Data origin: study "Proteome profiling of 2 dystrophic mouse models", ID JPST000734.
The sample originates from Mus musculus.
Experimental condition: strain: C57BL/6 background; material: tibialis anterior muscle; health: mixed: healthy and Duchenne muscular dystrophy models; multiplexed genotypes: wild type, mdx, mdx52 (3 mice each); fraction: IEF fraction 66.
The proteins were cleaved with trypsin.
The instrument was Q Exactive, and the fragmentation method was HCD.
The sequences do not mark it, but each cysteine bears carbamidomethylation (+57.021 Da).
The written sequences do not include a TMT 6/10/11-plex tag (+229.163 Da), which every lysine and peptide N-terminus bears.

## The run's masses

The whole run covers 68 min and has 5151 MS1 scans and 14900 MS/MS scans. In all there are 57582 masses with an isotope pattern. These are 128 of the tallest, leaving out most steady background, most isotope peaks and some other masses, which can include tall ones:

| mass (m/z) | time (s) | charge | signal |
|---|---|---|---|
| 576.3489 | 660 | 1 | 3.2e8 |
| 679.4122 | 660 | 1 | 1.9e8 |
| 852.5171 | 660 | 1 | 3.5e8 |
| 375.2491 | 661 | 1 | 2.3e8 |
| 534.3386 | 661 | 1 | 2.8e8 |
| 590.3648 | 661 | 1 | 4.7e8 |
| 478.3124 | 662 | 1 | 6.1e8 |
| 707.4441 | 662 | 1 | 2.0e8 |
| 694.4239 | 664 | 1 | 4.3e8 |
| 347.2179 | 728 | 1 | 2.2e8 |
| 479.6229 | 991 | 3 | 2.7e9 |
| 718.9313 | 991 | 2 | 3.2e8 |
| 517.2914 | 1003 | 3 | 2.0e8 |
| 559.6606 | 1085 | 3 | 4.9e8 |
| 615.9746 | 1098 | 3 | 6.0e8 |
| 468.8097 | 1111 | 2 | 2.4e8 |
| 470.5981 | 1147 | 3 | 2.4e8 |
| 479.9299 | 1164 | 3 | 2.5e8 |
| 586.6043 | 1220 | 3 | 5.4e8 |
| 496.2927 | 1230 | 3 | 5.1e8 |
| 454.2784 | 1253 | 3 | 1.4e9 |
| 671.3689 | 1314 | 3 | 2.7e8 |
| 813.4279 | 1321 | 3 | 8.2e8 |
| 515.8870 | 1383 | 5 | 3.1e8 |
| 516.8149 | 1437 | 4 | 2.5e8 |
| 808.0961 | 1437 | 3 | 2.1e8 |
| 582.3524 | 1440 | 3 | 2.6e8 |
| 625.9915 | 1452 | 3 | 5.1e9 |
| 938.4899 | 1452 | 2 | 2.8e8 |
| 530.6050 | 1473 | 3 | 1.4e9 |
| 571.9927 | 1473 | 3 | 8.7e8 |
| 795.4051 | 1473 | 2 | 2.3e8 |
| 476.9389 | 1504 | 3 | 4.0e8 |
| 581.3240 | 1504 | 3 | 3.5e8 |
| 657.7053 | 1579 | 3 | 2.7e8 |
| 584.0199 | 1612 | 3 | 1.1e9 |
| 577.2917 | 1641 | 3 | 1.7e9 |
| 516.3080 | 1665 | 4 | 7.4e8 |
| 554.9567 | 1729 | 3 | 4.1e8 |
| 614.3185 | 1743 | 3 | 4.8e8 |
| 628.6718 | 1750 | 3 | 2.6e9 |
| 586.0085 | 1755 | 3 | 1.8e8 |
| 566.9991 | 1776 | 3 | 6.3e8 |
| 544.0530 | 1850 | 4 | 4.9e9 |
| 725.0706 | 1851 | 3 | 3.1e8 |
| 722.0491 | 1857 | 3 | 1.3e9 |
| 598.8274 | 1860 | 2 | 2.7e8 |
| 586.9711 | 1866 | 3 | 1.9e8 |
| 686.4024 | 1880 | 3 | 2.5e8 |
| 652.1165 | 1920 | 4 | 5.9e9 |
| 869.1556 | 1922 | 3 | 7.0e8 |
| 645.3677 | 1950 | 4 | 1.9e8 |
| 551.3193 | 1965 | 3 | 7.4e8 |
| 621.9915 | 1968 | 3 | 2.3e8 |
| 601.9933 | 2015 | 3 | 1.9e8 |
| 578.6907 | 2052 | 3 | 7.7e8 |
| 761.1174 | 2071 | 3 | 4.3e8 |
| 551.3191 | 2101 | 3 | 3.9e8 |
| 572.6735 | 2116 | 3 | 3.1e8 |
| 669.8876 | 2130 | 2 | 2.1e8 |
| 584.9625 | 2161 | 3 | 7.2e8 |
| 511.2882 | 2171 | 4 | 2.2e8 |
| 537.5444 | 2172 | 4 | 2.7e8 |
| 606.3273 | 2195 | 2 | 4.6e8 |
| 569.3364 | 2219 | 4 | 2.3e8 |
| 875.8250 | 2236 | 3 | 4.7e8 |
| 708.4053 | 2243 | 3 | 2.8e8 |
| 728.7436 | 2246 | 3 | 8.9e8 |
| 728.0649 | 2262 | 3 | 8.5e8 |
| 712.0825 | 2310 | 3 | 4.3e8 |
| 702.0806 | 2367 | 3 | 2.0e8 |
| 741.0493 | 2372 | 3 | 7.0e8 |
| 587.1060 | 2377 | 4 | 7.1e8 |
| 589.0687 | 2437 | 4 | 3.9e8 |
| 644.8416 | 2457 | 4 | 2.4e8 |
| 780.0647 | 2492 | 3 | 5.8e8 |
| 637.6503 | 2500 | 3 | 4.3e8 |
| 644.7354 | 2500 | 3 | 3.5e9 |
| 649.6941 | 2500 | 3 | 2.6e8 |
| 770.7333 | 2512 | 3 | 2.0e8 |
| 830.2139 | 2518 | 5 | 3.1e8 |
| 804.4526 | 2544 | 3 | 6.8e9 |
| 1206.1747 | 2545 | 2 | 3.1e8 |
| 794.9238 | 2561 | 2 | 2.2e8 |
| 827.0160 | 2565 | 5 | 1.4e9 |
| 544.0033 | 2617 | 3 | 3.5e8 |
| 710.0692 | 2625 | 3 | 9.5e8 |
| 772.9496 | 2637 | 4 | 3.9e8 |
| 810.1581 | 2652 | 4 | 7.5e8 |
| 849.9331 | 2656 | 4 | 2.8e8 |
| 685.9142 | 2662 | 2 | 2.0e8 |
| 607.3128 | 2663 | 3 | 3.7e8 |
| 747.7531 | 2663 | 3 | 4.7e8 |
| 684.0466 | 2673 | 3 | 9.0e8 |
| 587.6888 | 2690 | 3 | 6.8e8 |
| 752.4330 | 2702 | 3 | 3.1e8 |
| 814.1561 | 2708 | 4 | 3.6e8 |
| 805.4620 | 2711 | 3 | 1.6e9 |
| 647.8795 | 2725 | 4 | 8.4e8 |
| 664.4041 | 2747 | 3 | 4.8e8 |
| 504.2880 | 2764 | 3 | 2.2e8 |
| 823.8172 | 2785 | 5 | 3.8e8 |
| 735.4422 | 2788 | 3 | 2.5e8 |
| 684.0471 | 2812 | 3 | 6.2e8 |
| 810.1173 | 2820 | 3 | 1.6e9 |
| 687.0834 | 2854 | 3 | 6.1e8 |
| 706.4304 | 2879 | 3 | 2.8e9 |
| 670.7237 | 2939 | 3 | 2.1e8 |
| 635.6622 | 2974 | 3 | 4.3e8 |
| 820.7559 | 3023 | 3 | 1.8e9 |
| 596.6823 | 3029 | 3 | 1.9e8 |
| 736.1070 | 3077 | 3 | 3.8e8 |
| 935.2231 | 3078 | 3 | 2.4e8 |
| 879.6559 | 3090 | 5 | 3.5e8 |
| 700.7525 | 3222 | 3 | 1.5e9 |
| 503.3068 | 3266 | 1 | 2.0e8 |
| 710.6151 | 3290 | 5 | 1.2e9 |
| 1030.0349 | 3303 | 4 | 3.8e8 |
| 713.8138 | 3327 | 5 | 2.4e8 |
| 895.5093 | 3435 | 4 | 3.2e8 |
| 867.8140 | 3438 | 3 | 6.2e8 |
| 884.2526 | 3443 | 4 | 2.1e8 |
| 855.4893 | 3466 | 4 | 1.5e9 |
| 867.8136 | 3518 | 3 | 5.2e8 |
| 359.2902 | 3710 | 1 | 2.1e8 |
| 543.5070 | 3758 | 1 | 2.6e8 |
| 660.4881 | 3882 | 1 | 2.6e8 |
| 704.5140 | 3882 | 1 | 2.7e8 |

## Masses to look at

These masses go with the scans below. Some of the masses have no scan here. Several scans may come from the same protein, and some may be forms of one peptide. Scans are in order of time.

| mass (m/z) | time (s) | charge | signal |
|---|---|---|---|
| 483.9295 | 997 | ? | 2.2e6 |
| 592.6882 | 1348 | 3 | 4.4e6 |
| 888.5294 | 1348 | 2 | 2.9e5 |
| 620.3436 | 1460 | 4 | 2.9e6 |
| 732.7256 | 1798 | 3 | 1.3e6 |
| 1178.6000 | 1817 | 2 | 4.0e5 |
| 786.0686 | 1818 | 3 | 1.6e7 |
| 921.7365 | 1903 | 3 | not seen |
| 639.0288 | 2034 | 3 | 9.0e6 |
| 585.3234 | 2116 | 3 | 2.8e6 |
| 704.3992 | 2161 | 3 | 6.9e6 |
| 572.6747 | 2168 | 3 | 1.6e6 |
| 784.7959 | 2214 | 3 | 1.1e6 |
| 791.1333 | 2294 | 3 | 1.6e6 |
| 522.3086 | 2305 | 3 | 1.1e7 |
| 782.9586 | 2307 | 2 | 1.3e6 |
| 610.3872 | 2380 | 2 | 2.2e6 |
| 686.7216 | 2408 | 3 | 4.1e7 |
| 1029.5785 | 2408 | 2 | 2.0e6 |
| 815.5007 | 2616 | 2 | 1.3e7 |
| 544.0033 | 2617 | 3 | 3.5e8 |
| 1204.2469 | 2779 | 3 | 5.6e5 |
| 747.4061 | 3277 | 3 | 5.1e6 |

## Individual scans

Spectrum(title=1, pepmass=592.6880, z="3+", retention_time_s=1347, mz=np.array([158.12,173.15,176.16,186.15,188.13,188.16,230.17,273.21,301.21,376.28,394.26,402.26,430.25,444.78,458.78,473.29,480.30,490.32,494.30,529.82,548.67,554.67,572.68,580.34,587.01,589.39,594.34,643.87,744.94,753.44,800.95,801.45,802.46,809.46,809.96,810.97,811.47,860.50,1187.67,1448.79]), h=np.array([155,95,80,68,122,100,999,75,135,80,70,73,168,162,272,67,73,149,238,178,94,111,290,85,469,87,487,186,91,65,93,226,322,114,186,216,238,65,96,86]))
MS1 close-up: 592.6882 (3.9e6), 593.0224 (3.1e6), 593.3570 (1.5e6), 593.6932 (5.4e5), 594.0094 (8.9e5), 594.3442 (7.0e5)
Fragment matches: 230.17 (whole tag), 273.21 (a1+), 301.21 (b1+), 394.26 (b3++), 402.26 (a2+), 430.25 (b2+), 458.78 (b4++), 473.29 (y2-NH3+), 490.32 (y2+), 494.30 (b5++), 529.82 (b6++), 587.01 (p-NH3+++), 589.39 (y3+), 594.34 (b7++), 643.87 (b8++), 860.50 (y6+), 1187.67 (b7+)
Suggested sequence: AEKEAAEVKN [high]
From: Mitochondrial proton/calcium exchanger protein (Letm1, Q9Z2I0)

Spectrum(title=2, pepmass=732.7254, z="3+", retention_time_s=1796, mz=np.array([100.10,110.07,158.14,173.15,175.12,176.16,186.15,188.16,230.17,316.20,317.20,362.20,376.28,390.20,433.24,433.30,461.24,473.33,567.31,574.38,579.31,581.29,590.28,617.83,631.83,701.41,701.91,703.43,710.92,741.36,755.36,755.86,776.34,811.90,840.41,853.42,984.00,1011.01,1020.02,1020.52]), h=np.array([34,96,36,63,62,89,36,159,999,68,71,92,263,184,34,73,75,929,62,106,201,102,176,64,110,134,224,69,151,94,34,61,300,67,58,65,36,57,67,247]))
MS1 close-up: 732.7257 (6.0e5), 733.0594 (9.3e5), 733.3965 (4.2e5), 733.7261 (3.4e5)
Fragment matches: 230.17 (whole tag), 362.20 (a1+), 376.28 (y1+), 390.20 (b1+), 433.24 (a2+), 461.24 (b2+), 473.33 (y2+), 567.31 (b6++), 574.38 (y3+), 590.28 (b3+), 631.83 (b7++), 701.91 (y8-H2O++), 710.92 (y8++), 755.36 (b9++), 755.86 (b9++ iso1), 776.34 (b5+), 811.90 (b10++), 853.42 (b11-H2O++)
Suggested sequence: CAEADKESCLTPK [high]
From: Albumin (Alb, P07724)

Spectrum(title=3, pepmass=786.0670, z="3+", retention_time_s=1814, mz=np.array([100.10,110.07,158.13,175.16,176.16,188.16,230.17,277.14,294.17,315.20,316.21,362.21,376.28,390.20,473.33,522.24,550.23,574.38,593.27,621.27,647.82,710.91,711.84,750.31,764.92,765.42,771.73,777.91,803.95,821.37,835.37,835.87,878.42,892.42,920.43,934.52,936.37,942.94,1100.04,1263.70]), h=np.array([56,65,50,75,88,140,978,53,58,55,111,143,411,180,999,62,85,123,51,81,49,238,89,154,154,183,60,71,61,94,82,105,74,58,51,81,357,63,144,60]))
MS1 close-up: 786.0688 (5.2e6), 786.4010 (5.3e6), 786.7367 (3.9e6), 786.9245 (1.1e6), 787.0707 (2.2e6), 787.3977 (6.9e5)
Compared with scan 2, the neutral mass is about 160.02 Da heavier. Recurring here: scan 2's b1+, y1+, y2+, y3+ and y8++. Shifted by that mass, divided by the ion's charge: scan 2's b2+ to 621.27 (b3+ here), b3+ to 750.31 (b4+ here), b5+ to 936.37 (b6+ here), b7++ to 711.84 (b8++ here), b9++ to 835.37 (b10++ here).
Fragment matches: 230.17 (whole tag), 362.21 (a1+), 376.28 (y1+), 390.20 (b1+), 473.33 (y2+), 522.24 (a2+), 550.23 (b2+), 574.38 (y3+), 593.27 (a3+), 621.27 (b3+), 710.91 (y8++), 711.84 (b8++), 750.31 (b4+), 803.95 (y10++), 835.37 (b10++), 835.87 (b10++ iso1), 934.52 (y6+), 936.37 (b6+)
Suggested sequence: CCAEADKESCLTPK [high]
From: Albumin (Alb, P07724)

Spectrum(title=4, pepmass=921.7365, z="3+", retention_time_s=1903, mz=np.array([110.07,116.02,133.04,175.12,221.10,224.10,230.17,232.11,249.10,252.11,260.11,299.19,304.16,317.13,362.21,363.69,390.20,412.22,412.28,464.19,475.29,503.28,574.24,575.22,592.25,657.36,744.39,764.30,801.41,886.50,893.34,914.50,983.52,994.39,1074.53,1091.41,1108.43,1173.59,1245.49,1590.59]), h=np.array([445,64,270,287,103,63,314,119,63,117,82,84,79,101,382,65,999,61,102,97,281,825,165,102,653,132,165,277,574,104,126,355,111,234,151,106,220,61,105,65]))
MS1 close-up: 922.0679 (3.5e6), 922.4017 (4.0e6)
Fragment matches: 110.07 (Imm-H), 133.04 (Imm-C(cam)), 175.12 (y1+), 230.17 (whole tag), 232.11 (CV-CO internal), 252.11 (HN internal), 260.11 (CV internal), 304.16 (y2+), 317.13 (CVG internal), 362.21 (a1+), 390.20 (b1+), 412.22 (PGSGI internal), 464.19 (y3+), 475.29 (a2+), 503.28 (b2+), 574.24 (y4-H2O+), 575.22 (y4-NH3+), 592.25 (y4+), 657.36 (b4+), 744.39 (b5+), 764.30 (y6+), 801.41 (b6+), 886.50 (a7+), 893.34 (y7+), 914.50 (b7+), 994.39 (y8+), 1074.53 (b8+), 1091.41 (y9-NH3+), 1108.43 (y9+), 1173.59 (b9+), 1245.49 (y10+), 1590.59 (y13+)
Suggested sequence: CLPGSGICVGCQHNTEGDQCER [high]
From: Laminin subunit alpha-5 (Lama5, Q61001)

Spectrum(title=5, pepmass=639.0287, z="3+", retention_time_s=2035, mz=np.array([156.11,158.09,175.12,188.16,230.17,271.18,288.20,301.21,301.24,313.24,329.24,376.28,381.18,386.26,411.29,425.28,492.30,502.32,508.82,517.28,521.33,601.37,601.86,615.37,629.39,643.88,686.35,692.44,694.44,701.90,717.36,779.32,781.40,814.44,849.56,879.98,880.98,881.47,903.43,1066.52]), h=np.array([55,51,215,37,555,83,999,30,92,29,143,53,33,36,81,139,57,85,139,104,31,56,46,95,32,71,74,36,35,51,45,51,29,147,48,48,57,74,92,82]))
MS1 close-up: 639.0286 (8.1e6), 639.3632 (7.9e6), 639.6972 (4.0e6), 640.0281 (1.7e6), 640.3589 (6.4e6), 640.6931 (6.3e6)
Fragment matches: 158.09 (y1-NH3+), 175.12 (y1+), 230.17 (whole tag), 271.18 (y2-NH3+), 288.20 (y2+), 301.24 (a1+), 329.24 (b1+), 381.18 (PGPE internal), 425.28 (b3++), 492.30 (b2+), 502.32 (b5++), 521.33 (YK internal), 615.37 (b7++), 643.88 (b8++), 686.35 (y6+), 814.44 (b11++), 849.56 (b3+), 1066.52 (y10+)
Suggested sequence: VYKPGPEGPEDLR [high]
From: Immunoglobulin-like and fibronectin type III domain-containing protein 1 (Igfn1, Q3KNY0)

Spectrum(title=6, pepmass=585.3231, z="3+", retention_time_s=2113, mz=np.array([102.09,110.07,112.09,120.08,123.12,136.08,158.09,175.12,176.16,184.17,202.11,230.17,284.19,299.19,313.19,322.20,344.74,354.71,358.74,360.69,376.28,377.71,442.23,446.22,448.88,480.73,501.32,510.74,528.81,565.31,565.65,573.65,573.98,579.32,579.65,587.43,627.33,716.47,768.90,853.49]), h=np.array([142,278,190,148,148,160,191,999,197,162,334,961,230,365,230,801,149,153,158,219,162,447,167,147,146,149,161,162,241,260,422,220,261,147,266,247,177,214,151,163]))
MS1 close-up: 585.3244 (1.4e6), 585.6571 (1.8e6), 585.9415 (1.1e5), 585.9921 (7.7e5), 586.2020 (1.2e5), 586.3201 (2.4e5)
Fragment matches: 112.09 (Imm-R-NH3), 158.09 (y1-NH3+), 175.12 (y1+), 230.17 (whole tag), 358.74 (b2++), 446.22 (y8-H2O++), 501.32 (y5+), 510.74 (y9-H2O++), 579.32 (p-H2O+++), 579.65 (p-NH3+++), 587.43 (b1+), 627.33 (b6++), 716.47 (b2+)
Suggested sequence: KEEELQAALAR plus a calcium ion in place of two protons (+37.947 Da), site not determined [very low]
From: Myosin-9 (Myh9, Q8VDD5) (or a close relative), if the peptide is right

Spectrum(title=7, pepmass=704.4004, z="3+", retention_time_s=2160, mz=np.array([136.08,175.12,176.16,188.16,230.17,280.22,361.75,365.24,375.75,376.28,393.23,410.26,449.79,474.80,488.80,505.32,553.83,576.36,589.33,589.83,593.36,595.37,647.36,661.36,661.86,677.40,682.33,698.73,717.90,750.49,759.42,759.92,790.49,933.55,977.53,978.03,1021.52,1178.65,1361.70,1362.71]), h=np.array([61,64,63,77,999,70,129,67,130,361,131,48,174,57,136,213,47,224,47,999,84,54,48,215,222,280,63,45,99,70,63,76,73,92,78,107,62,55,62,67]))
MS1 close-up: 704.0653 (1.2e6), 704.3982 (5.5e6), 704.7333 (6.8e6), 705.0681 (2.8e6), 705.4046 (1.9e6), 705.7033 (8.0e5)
Fragment matches: 136.08 (Imm-Y), 230.17 (whole tag), 365.24 (a1+), 375.75 (b2++), 376.28 (y1+), 393.23 (b1+), 488.80 (b4++), 505.32 (y2+), 576.36 (y3+), 589.83 (b6++), 661.36 (b7++), 661.86 (b7++ iso1), 677.40 (y4+), 698.73 (p-NH3+++), 717.90 (b8++), 750.49 (b2+), 759.42 (b9-H2O++), 759.92 (b9-H2O++ iso1), 790.49 (y5+), 933.55 (y6+), 1178.65 (b6+), 1361.70 (y10+), 1362.71 (y10+ iso1)
Suggested sequence: YKPESDE[Methyl]LTAEK [fairly high]
From: Protein disulfide-isomerase (P4hb, P09103)

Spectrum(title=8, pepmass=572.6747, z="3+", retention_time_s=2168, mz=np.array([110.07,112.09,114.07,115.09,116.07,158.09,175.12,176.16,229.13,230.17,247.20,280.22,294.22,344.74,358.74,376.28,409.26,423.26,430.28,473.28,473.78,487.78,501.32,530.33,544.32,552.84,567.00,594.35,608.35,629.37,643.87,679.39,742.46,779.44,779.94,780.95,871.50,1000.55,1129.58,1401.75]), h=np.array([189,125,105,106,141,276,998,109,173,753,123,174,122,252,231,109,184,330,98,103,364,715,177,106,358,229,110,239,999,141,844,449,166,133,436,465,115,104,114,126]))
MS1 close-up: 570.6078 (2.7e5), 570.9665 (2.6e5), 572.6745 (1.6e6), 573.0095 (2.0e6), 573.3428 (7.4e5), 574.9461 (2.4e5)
Fragment matches: 112.09 (Imm-R-NH3), 158.09 (y1-NH3+), 175.12 (y1+), 229.13 (y2-NH3+), 230.17 (whole tag), 294.22 (b1++), 358.74 (b2++), 423.26 (b3++), 430.28 (y4+), 487.78 (b4++), 501.32 (y5+), 544.32 (b5++), 567.00 (p-NH3+++), 608.35 (b6++), 629.37 (y6+), 643.87 (b7++), 679.39 (b8++), 742.46 (y7+), 871.50 (y8+), 1000.55 (y9+), 1129.58 (y10+)
Suggested sequence: KEEELQAALAR [high]
From: Myosin-9 (Myh9, Q8VDD5) (or a close relative)

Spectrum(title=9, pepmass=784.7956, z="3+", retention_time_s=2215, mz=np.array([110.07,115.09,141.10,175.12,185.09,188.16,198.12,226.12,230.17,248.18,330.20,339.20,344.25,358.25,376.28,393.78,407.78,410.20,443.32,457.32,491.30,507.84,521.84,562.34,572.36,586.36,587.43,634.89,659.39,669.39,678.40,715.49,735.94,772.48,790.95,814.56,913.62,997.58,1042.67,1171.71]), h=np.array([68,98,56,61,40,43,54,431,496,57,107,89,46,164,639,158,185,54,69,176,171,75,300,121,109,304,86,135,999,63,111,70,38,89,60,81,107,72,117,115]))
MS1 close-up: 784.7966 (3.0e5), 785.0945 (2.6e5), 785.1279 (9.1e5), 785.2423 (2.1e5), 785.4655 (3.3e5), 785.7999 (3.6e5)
Fragment matches: 185.09 (PS internal), 198.12 (PQ-CO internal), 226.12 (PQ internal), 230.17 (whole tag), 330.20 (y4++), 339.20 (PQL internal), 358.25 (b2++), 376.28 (y1+), 407.78 (b3++), 410.20 (PSPQ internal), 457.32 (b4++), 491.30 (y2+), 521.84 (b5++), 562.34 (y3+), 586.36 (b6++), 587.43 (b1+), 634.89 (b7++), 659.39 (y4+), 669.39 (b8-H2O++), 678.40 (b8++), 715.49 (b2+), 772.48 (y5+), 790.95 (b10++), 814.56 (b3+), 913.62 (b4+), 997.58 (y7+), 1042.67 (b5+), 1171.71 (b6+)
Suggested sequence: KQVVEEPSPQLPADK [high]
From: Dual specificity mitogen-activated protein kinase kinase 6 (Map2k6, P70236)

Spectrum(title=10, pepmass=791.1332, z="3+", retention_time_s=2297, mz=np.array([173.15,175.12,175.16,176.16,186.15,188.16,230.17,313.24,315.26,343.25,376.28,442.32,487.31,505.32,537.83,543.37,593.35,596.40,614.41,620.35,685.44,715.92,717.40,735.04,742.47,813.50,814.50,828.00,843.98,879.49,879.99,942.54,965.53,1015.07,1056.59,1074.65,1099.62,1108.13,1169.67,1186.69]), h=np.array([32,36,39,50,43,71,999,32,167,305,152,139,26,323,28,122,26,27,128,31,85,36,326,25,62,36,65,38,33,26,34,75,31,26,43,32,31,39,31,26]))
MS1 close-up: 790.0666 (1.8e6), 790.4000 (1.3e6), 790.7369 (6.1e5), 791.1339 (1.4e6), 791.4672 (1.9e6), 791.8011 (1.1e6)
Fragment matches: 230.17 (whole tag), 315.26 (a1+), 343.25 (b1+), 376.28 (y1+), 442.32 (b2+), 487.31 (y2-H2O+), 505.32 (y2+), 537.83 (y5++), 543.37 (b3+), 593.35 (y6-NH3++), 596.40 (b4-H2O+), 614.41 (b4+), 620.35 (y3+), 685.44 (b5+), 717.40 (y4+), 742.47 (b6+), 813.50 (b7+), 828.00 (b12++), 843.98 (y11++), 879.49 (y12++), 879.99 (y12++ iso1), 942.54 (b8+), 965.53 (y14++), 1015.07 (y15++), 1056.59 (b9+), 1074.65 (y5+), 1169.67 (b10+)
Suggested sequence: IVTAAGAENIQKPDEK [high]
From: Sister chromatid cohesion protein PDS5 homolog A (Pds5a, Q6A026)

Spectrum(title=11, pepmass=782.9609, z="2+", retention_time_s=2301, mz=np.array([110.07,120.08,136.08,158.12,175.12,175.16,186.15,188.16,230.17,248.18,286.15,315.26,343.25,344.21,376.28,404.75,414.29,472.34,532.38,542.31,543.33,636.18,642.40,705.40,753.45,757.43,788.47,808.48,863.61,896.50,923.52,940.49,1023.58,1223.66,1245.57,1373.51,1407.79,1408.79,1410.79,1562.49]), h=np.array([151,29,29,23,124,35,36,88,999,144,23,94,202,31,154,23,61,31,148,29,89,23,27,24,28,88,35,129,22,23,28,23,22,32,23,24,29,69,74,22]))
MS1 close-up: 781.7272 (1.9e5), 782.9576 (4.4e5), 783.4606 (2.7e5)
Fragment matches: 120.08 (Imm-F), 175.12 (y1+), 230.17 (whole tag), 315.26 (a1+), 343.25 (b1+), 404.75 (y4++), 414.29 (b2+), 532.38 (y2+), 543.33 (b3+), 642.40 (b4+), 757.43 (b5+), 808.48 (y4+), 923.52 (y5+)
Suggested sequence: IAEVDFEKR [high]
From: DnaJ homolog subfamily C member 7 (Dnajc7, Q9QYI3)

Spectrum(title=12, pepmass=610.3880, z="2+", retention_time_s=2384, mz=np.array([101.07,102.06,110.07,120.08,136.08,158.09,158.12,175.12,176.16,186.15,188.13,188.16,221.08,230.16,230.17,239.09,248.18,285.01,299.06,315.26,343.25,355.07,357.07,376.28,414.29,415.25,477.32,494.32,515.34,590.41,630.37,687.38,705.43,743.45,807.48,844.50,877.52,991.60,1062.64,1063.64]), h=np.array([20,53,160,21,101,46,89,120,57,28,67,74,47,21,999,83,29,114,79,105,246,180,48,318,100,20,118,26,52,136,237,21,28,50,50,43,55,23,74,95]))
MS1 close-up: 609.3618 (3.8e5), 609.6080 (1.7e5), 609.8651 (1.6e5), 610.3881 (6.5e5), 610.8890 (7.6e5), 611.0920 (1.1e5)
Fragment matches: 230.17 (whole tag), 315.26 (a1+), 343.25 (b1+), 376.28 (y1+), 414.29 (b2+), 477.32 (y2+), 515.34 (b3+), 590.41 (y3+), 630.37 (b4+), 705.43 (y4+), 743.45 (b5+), 844.50 (b6+), 877.52 (y6+)
Suggested sequence: LATDLTK [high]
From: Albumin (Alb, P07724)

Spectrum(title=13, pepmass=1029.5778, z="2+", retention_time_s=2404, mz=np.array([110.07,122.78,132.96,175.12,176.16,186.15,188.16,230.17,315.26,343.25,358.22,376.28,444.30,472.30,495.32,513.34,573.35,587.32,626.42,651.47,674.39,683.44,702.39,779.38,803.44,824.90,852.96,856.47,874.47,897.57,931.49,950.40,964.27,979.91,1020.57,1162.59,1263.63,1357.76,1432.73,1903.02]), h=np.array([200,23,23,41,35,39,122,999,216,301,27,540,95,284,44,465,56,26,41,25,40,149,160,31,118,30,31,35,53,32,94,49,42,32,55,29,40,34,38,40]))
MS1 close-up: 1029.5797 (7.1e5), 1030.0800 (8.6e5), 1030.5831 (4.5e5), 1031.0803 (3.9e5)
Fragment matches: 110.07 (Imm-H), 230.17 (whole tag), 315.26 (a1+), 343.25 (b1+), 376.28 (y1+), 444.30 (a2+), 472.30 (b2+), 495.32 (y2-H2O+), 513.34 (y2+), 573.35 (b3+), 626.42 (y3+), 674.39 (a4+), 683.44 (y4+), 702.39 (b4+), 803.44 (b5+), 874.47 (b6+), 897.57 (y6+), 931.49 (b7+), 1020.57 (p-H2O++), 1432.73 (b12+)
Suggested sequence: IETETAGTETLGIHK [high]
From: EH domain-binding protein 1-like protein 1 (Ehbp1l1, Q99MS7)

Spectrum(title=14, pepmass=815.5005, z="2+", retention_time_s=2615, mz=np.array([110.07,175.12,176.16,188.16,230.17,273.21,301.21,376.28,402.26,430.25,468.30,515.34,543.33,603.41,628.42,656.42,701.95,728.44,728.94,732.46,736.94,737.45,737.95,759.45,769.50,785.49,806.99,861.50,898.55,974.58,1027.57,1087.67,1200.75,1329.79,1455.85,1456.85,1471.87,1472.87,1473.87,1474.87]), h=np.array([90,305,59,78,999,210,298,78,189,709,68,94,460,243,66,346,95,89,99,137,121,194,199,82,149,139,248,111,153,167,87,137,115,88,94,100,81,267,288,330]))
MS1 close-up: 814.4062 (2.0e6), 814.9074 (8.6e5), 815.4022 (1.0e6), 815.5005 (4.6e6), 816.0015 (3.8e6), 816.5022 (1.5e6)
Fragment matches: 175.12 (y1+), 230.17 (whole tag), 273.21 (a1+), 301.21 (b1+), 402.26 (a2+), 430.25 (b2+), 515.34 (a3+), 543.33 (b3+), 603.41 (y3+), 628.42 (a4+), 656.42 (b4+), 728.44 (b9++), 728.94 (b9++ iso1), 732.46 (y4+), 769.50 (b5+), 806.99 (p-NH3++), 861.50 (y5+), 898.55 (b6+), 974.58 (y6+), 1087.67 (y7+), 1200.75 (y8+), 1329.79 (y9+)
Suggested sequence: AELLLEEAKR [high]
From: Laminin subunit beta-1 (Lamb1, P02469)

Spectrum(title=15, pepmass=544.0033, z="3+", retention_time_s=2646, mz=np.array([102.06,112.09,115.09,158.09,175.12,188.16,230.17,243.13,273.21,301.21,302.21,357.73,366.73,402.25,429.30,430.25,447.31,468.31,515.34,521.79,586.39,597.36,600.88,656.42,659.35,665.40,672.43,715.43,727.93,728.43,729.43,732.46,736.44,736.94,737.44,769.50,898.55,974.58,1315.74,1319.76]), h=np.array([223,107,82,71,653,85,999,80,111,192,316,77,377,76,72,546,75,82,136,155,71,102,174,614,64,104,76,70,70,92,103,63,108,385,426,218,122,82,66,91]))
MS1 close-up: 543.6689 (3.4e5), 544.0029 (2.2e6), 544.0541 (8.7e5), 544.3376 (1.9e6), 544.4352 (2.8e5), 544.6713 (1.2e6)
Same neutral mass as scan 14, in a different charge state. The peaks in common include scan 14's b1+, b2+, b4+, b5+, b6+, y1+, y4+ and y6+.
Fragment matches: 102.06 (Imm-E), 112.09 (Imm-R-NH3), 158.09 (y1-NH3+), 175.12 (y1+), 230.17 (whole tag), 243.13 (EL internal), 273.21 (a1+), 301.21 (b1+), 302.21 (y3++), 357.73 (y4-H2O++), 366.73 (y4++), 402.25 (a2+), 429.30 (AK internal), 430.25 (b2+), 515.34 (a3+), 586.39 (y3-NH3+), 600.88 (y8++), 656.42 (b4+), 665.40 (y9++), 715.43 (y4-NH3+), 732.46 (y4+), 769.50 (b5+), 898.55 (b6+), 974.58 (y6+)
Suggested sequence: AELLLEEAKR [high]
From: Laminin subunit beta-1 (Lamb1, P02469)

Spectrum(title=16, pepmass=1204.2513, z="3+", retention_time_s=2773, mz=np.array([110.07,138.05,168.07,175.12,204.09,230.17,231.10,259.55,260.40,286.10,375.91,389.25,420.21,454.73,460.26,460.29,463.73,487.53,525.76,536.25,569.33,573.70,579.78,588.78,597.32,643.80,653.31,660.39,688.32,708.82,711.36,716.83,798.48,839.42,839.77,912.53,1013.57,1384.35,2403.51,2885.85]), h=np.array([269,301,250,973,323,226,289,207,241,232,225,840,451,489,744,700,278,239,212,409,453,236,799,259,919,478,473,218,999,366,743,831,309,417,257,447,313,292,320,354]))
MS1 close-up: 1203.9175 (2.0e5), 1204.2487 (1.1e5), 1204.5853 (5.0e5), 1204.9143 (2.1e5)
Fragment matches: 110.07 (Imm-H), 175.12 (y1+), 230.17 (whole tag), 231.10 (TE internal), 389.25 (y3+), 420.21 (b5++), 454.73 (b6-H2O++), 460.26 (b2+), 460.29 (y4+), 463.73 (b6++), 536.25 (b7-H2O++), 569.33 (a3+), 579.78 (b8-H2O++), 588.78 (b8++), 597.32 (b3+), 643.80 (b9-H2O++), 688.32 (b10++), 711.36 (b4+), 716.83 (b11++), 798.48 (y7+), 839.42 (b5+), 912.53 (y9+), 1013.57 (y10+)
Suggested sequence: TEHNQSYSQAGVTETEWTSGSSTGGPLQALTR via the M+1 peak [fairly high]
From: Lamina-associated polypeptide 2, isoforms beta/delta/epsilon/gamma (Tmpo, Q61029)

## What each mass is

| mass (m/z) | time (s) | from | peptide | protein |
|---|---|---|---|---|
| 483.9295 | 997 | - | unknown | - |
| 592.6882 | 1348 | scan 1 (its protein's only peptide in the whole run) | AEKEAAEVKN | Letm1 (rests on one peptide) |
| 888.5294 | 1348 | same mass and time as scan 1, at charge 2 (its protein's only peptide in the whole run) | AEKEAAEVKN | Letm1 (rests on one peptide) |
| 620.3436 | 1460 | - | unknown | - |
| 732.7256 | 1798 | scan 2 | CAEADKESCLTPK | Alb |
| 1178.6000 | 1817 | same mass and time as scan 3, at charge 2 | CCAEADKESCLTPK | Alb |
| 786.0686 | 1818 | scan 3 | CCAEADKESCLTPK | Alb |
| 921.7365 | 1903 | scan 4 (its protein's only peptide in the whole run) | CLPGSGICVGCQHNTEGDQCER | Lama5 (rests on one peptide) |
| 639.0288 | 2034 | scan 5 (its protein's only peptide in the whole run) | VYKPGPEGPEDLR | Igfn1 (rests on one peptide) |
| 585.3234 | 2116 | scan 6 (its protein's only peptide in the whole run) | KEEELQAALAR plus a calcium ion in place of two protons (+37.947 Da), site not determined (only a guess) | Myh9 (or a close relative), if the peptide is right (rests on one peptide) |
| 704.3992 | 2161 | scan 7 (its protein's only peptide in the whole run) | YKPESDE[Methyl]LTAEK | P4hb (rests on one peptide) |
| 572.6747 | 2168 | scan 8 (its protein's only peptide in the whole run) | KEEELQAALAR | Myh9 (or a close relative) (rests on one peptide) |
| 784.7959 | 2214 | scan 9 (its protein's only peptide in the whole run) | KQVVEEPSPQLPADK | Map2k6 (rests on one peptide) |
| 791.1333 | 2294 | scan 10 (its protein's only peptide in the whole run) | IVTAAGAENIQKPDEK | Pds5a (rests on one peptide) |
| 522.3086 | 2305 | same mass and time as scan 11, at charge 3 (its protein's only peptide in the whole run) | IAEVDFEKR | Dnajc7 (rests on one peptide) |
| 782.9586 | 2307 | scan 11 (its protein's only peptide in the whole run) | IAEVDFEKR | Dnajc7 (rests on one peptide) |
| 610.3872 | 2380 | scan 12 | LATDLTK | Alb |
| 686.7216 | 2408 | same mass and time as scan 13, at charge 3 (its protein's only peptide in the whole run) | IETETAGTETLGIHK | Ehbp1l1 (rests on one peptide) |
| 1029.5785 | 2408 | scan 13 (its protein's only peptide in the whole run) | IETETAGTETLGIHK | Ehbp1l1 (rests on one peptide) |
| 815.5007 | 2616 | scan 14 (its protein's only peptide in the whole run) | AELLLEEAKR | Lamb1 (rests on one peptide) |
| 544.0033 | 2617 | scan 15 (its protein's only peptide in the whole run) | AELLLEEAKR | Lamb1 (rests on one peptide) |
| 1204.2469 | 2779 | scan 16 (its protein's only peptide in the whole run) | TEHNQSYSQAGVTETEWTSGSSTGGPLQALTR via the M+1 peak | Tmpo (rests on one peptide) |
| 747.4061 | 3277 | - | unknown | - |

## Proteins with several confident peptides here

- Scans 2, 3 and 12: 3 peptides of Albumin (Alb, P07724). These scans cover residues 192-205 and 258-264 of its 608 residues.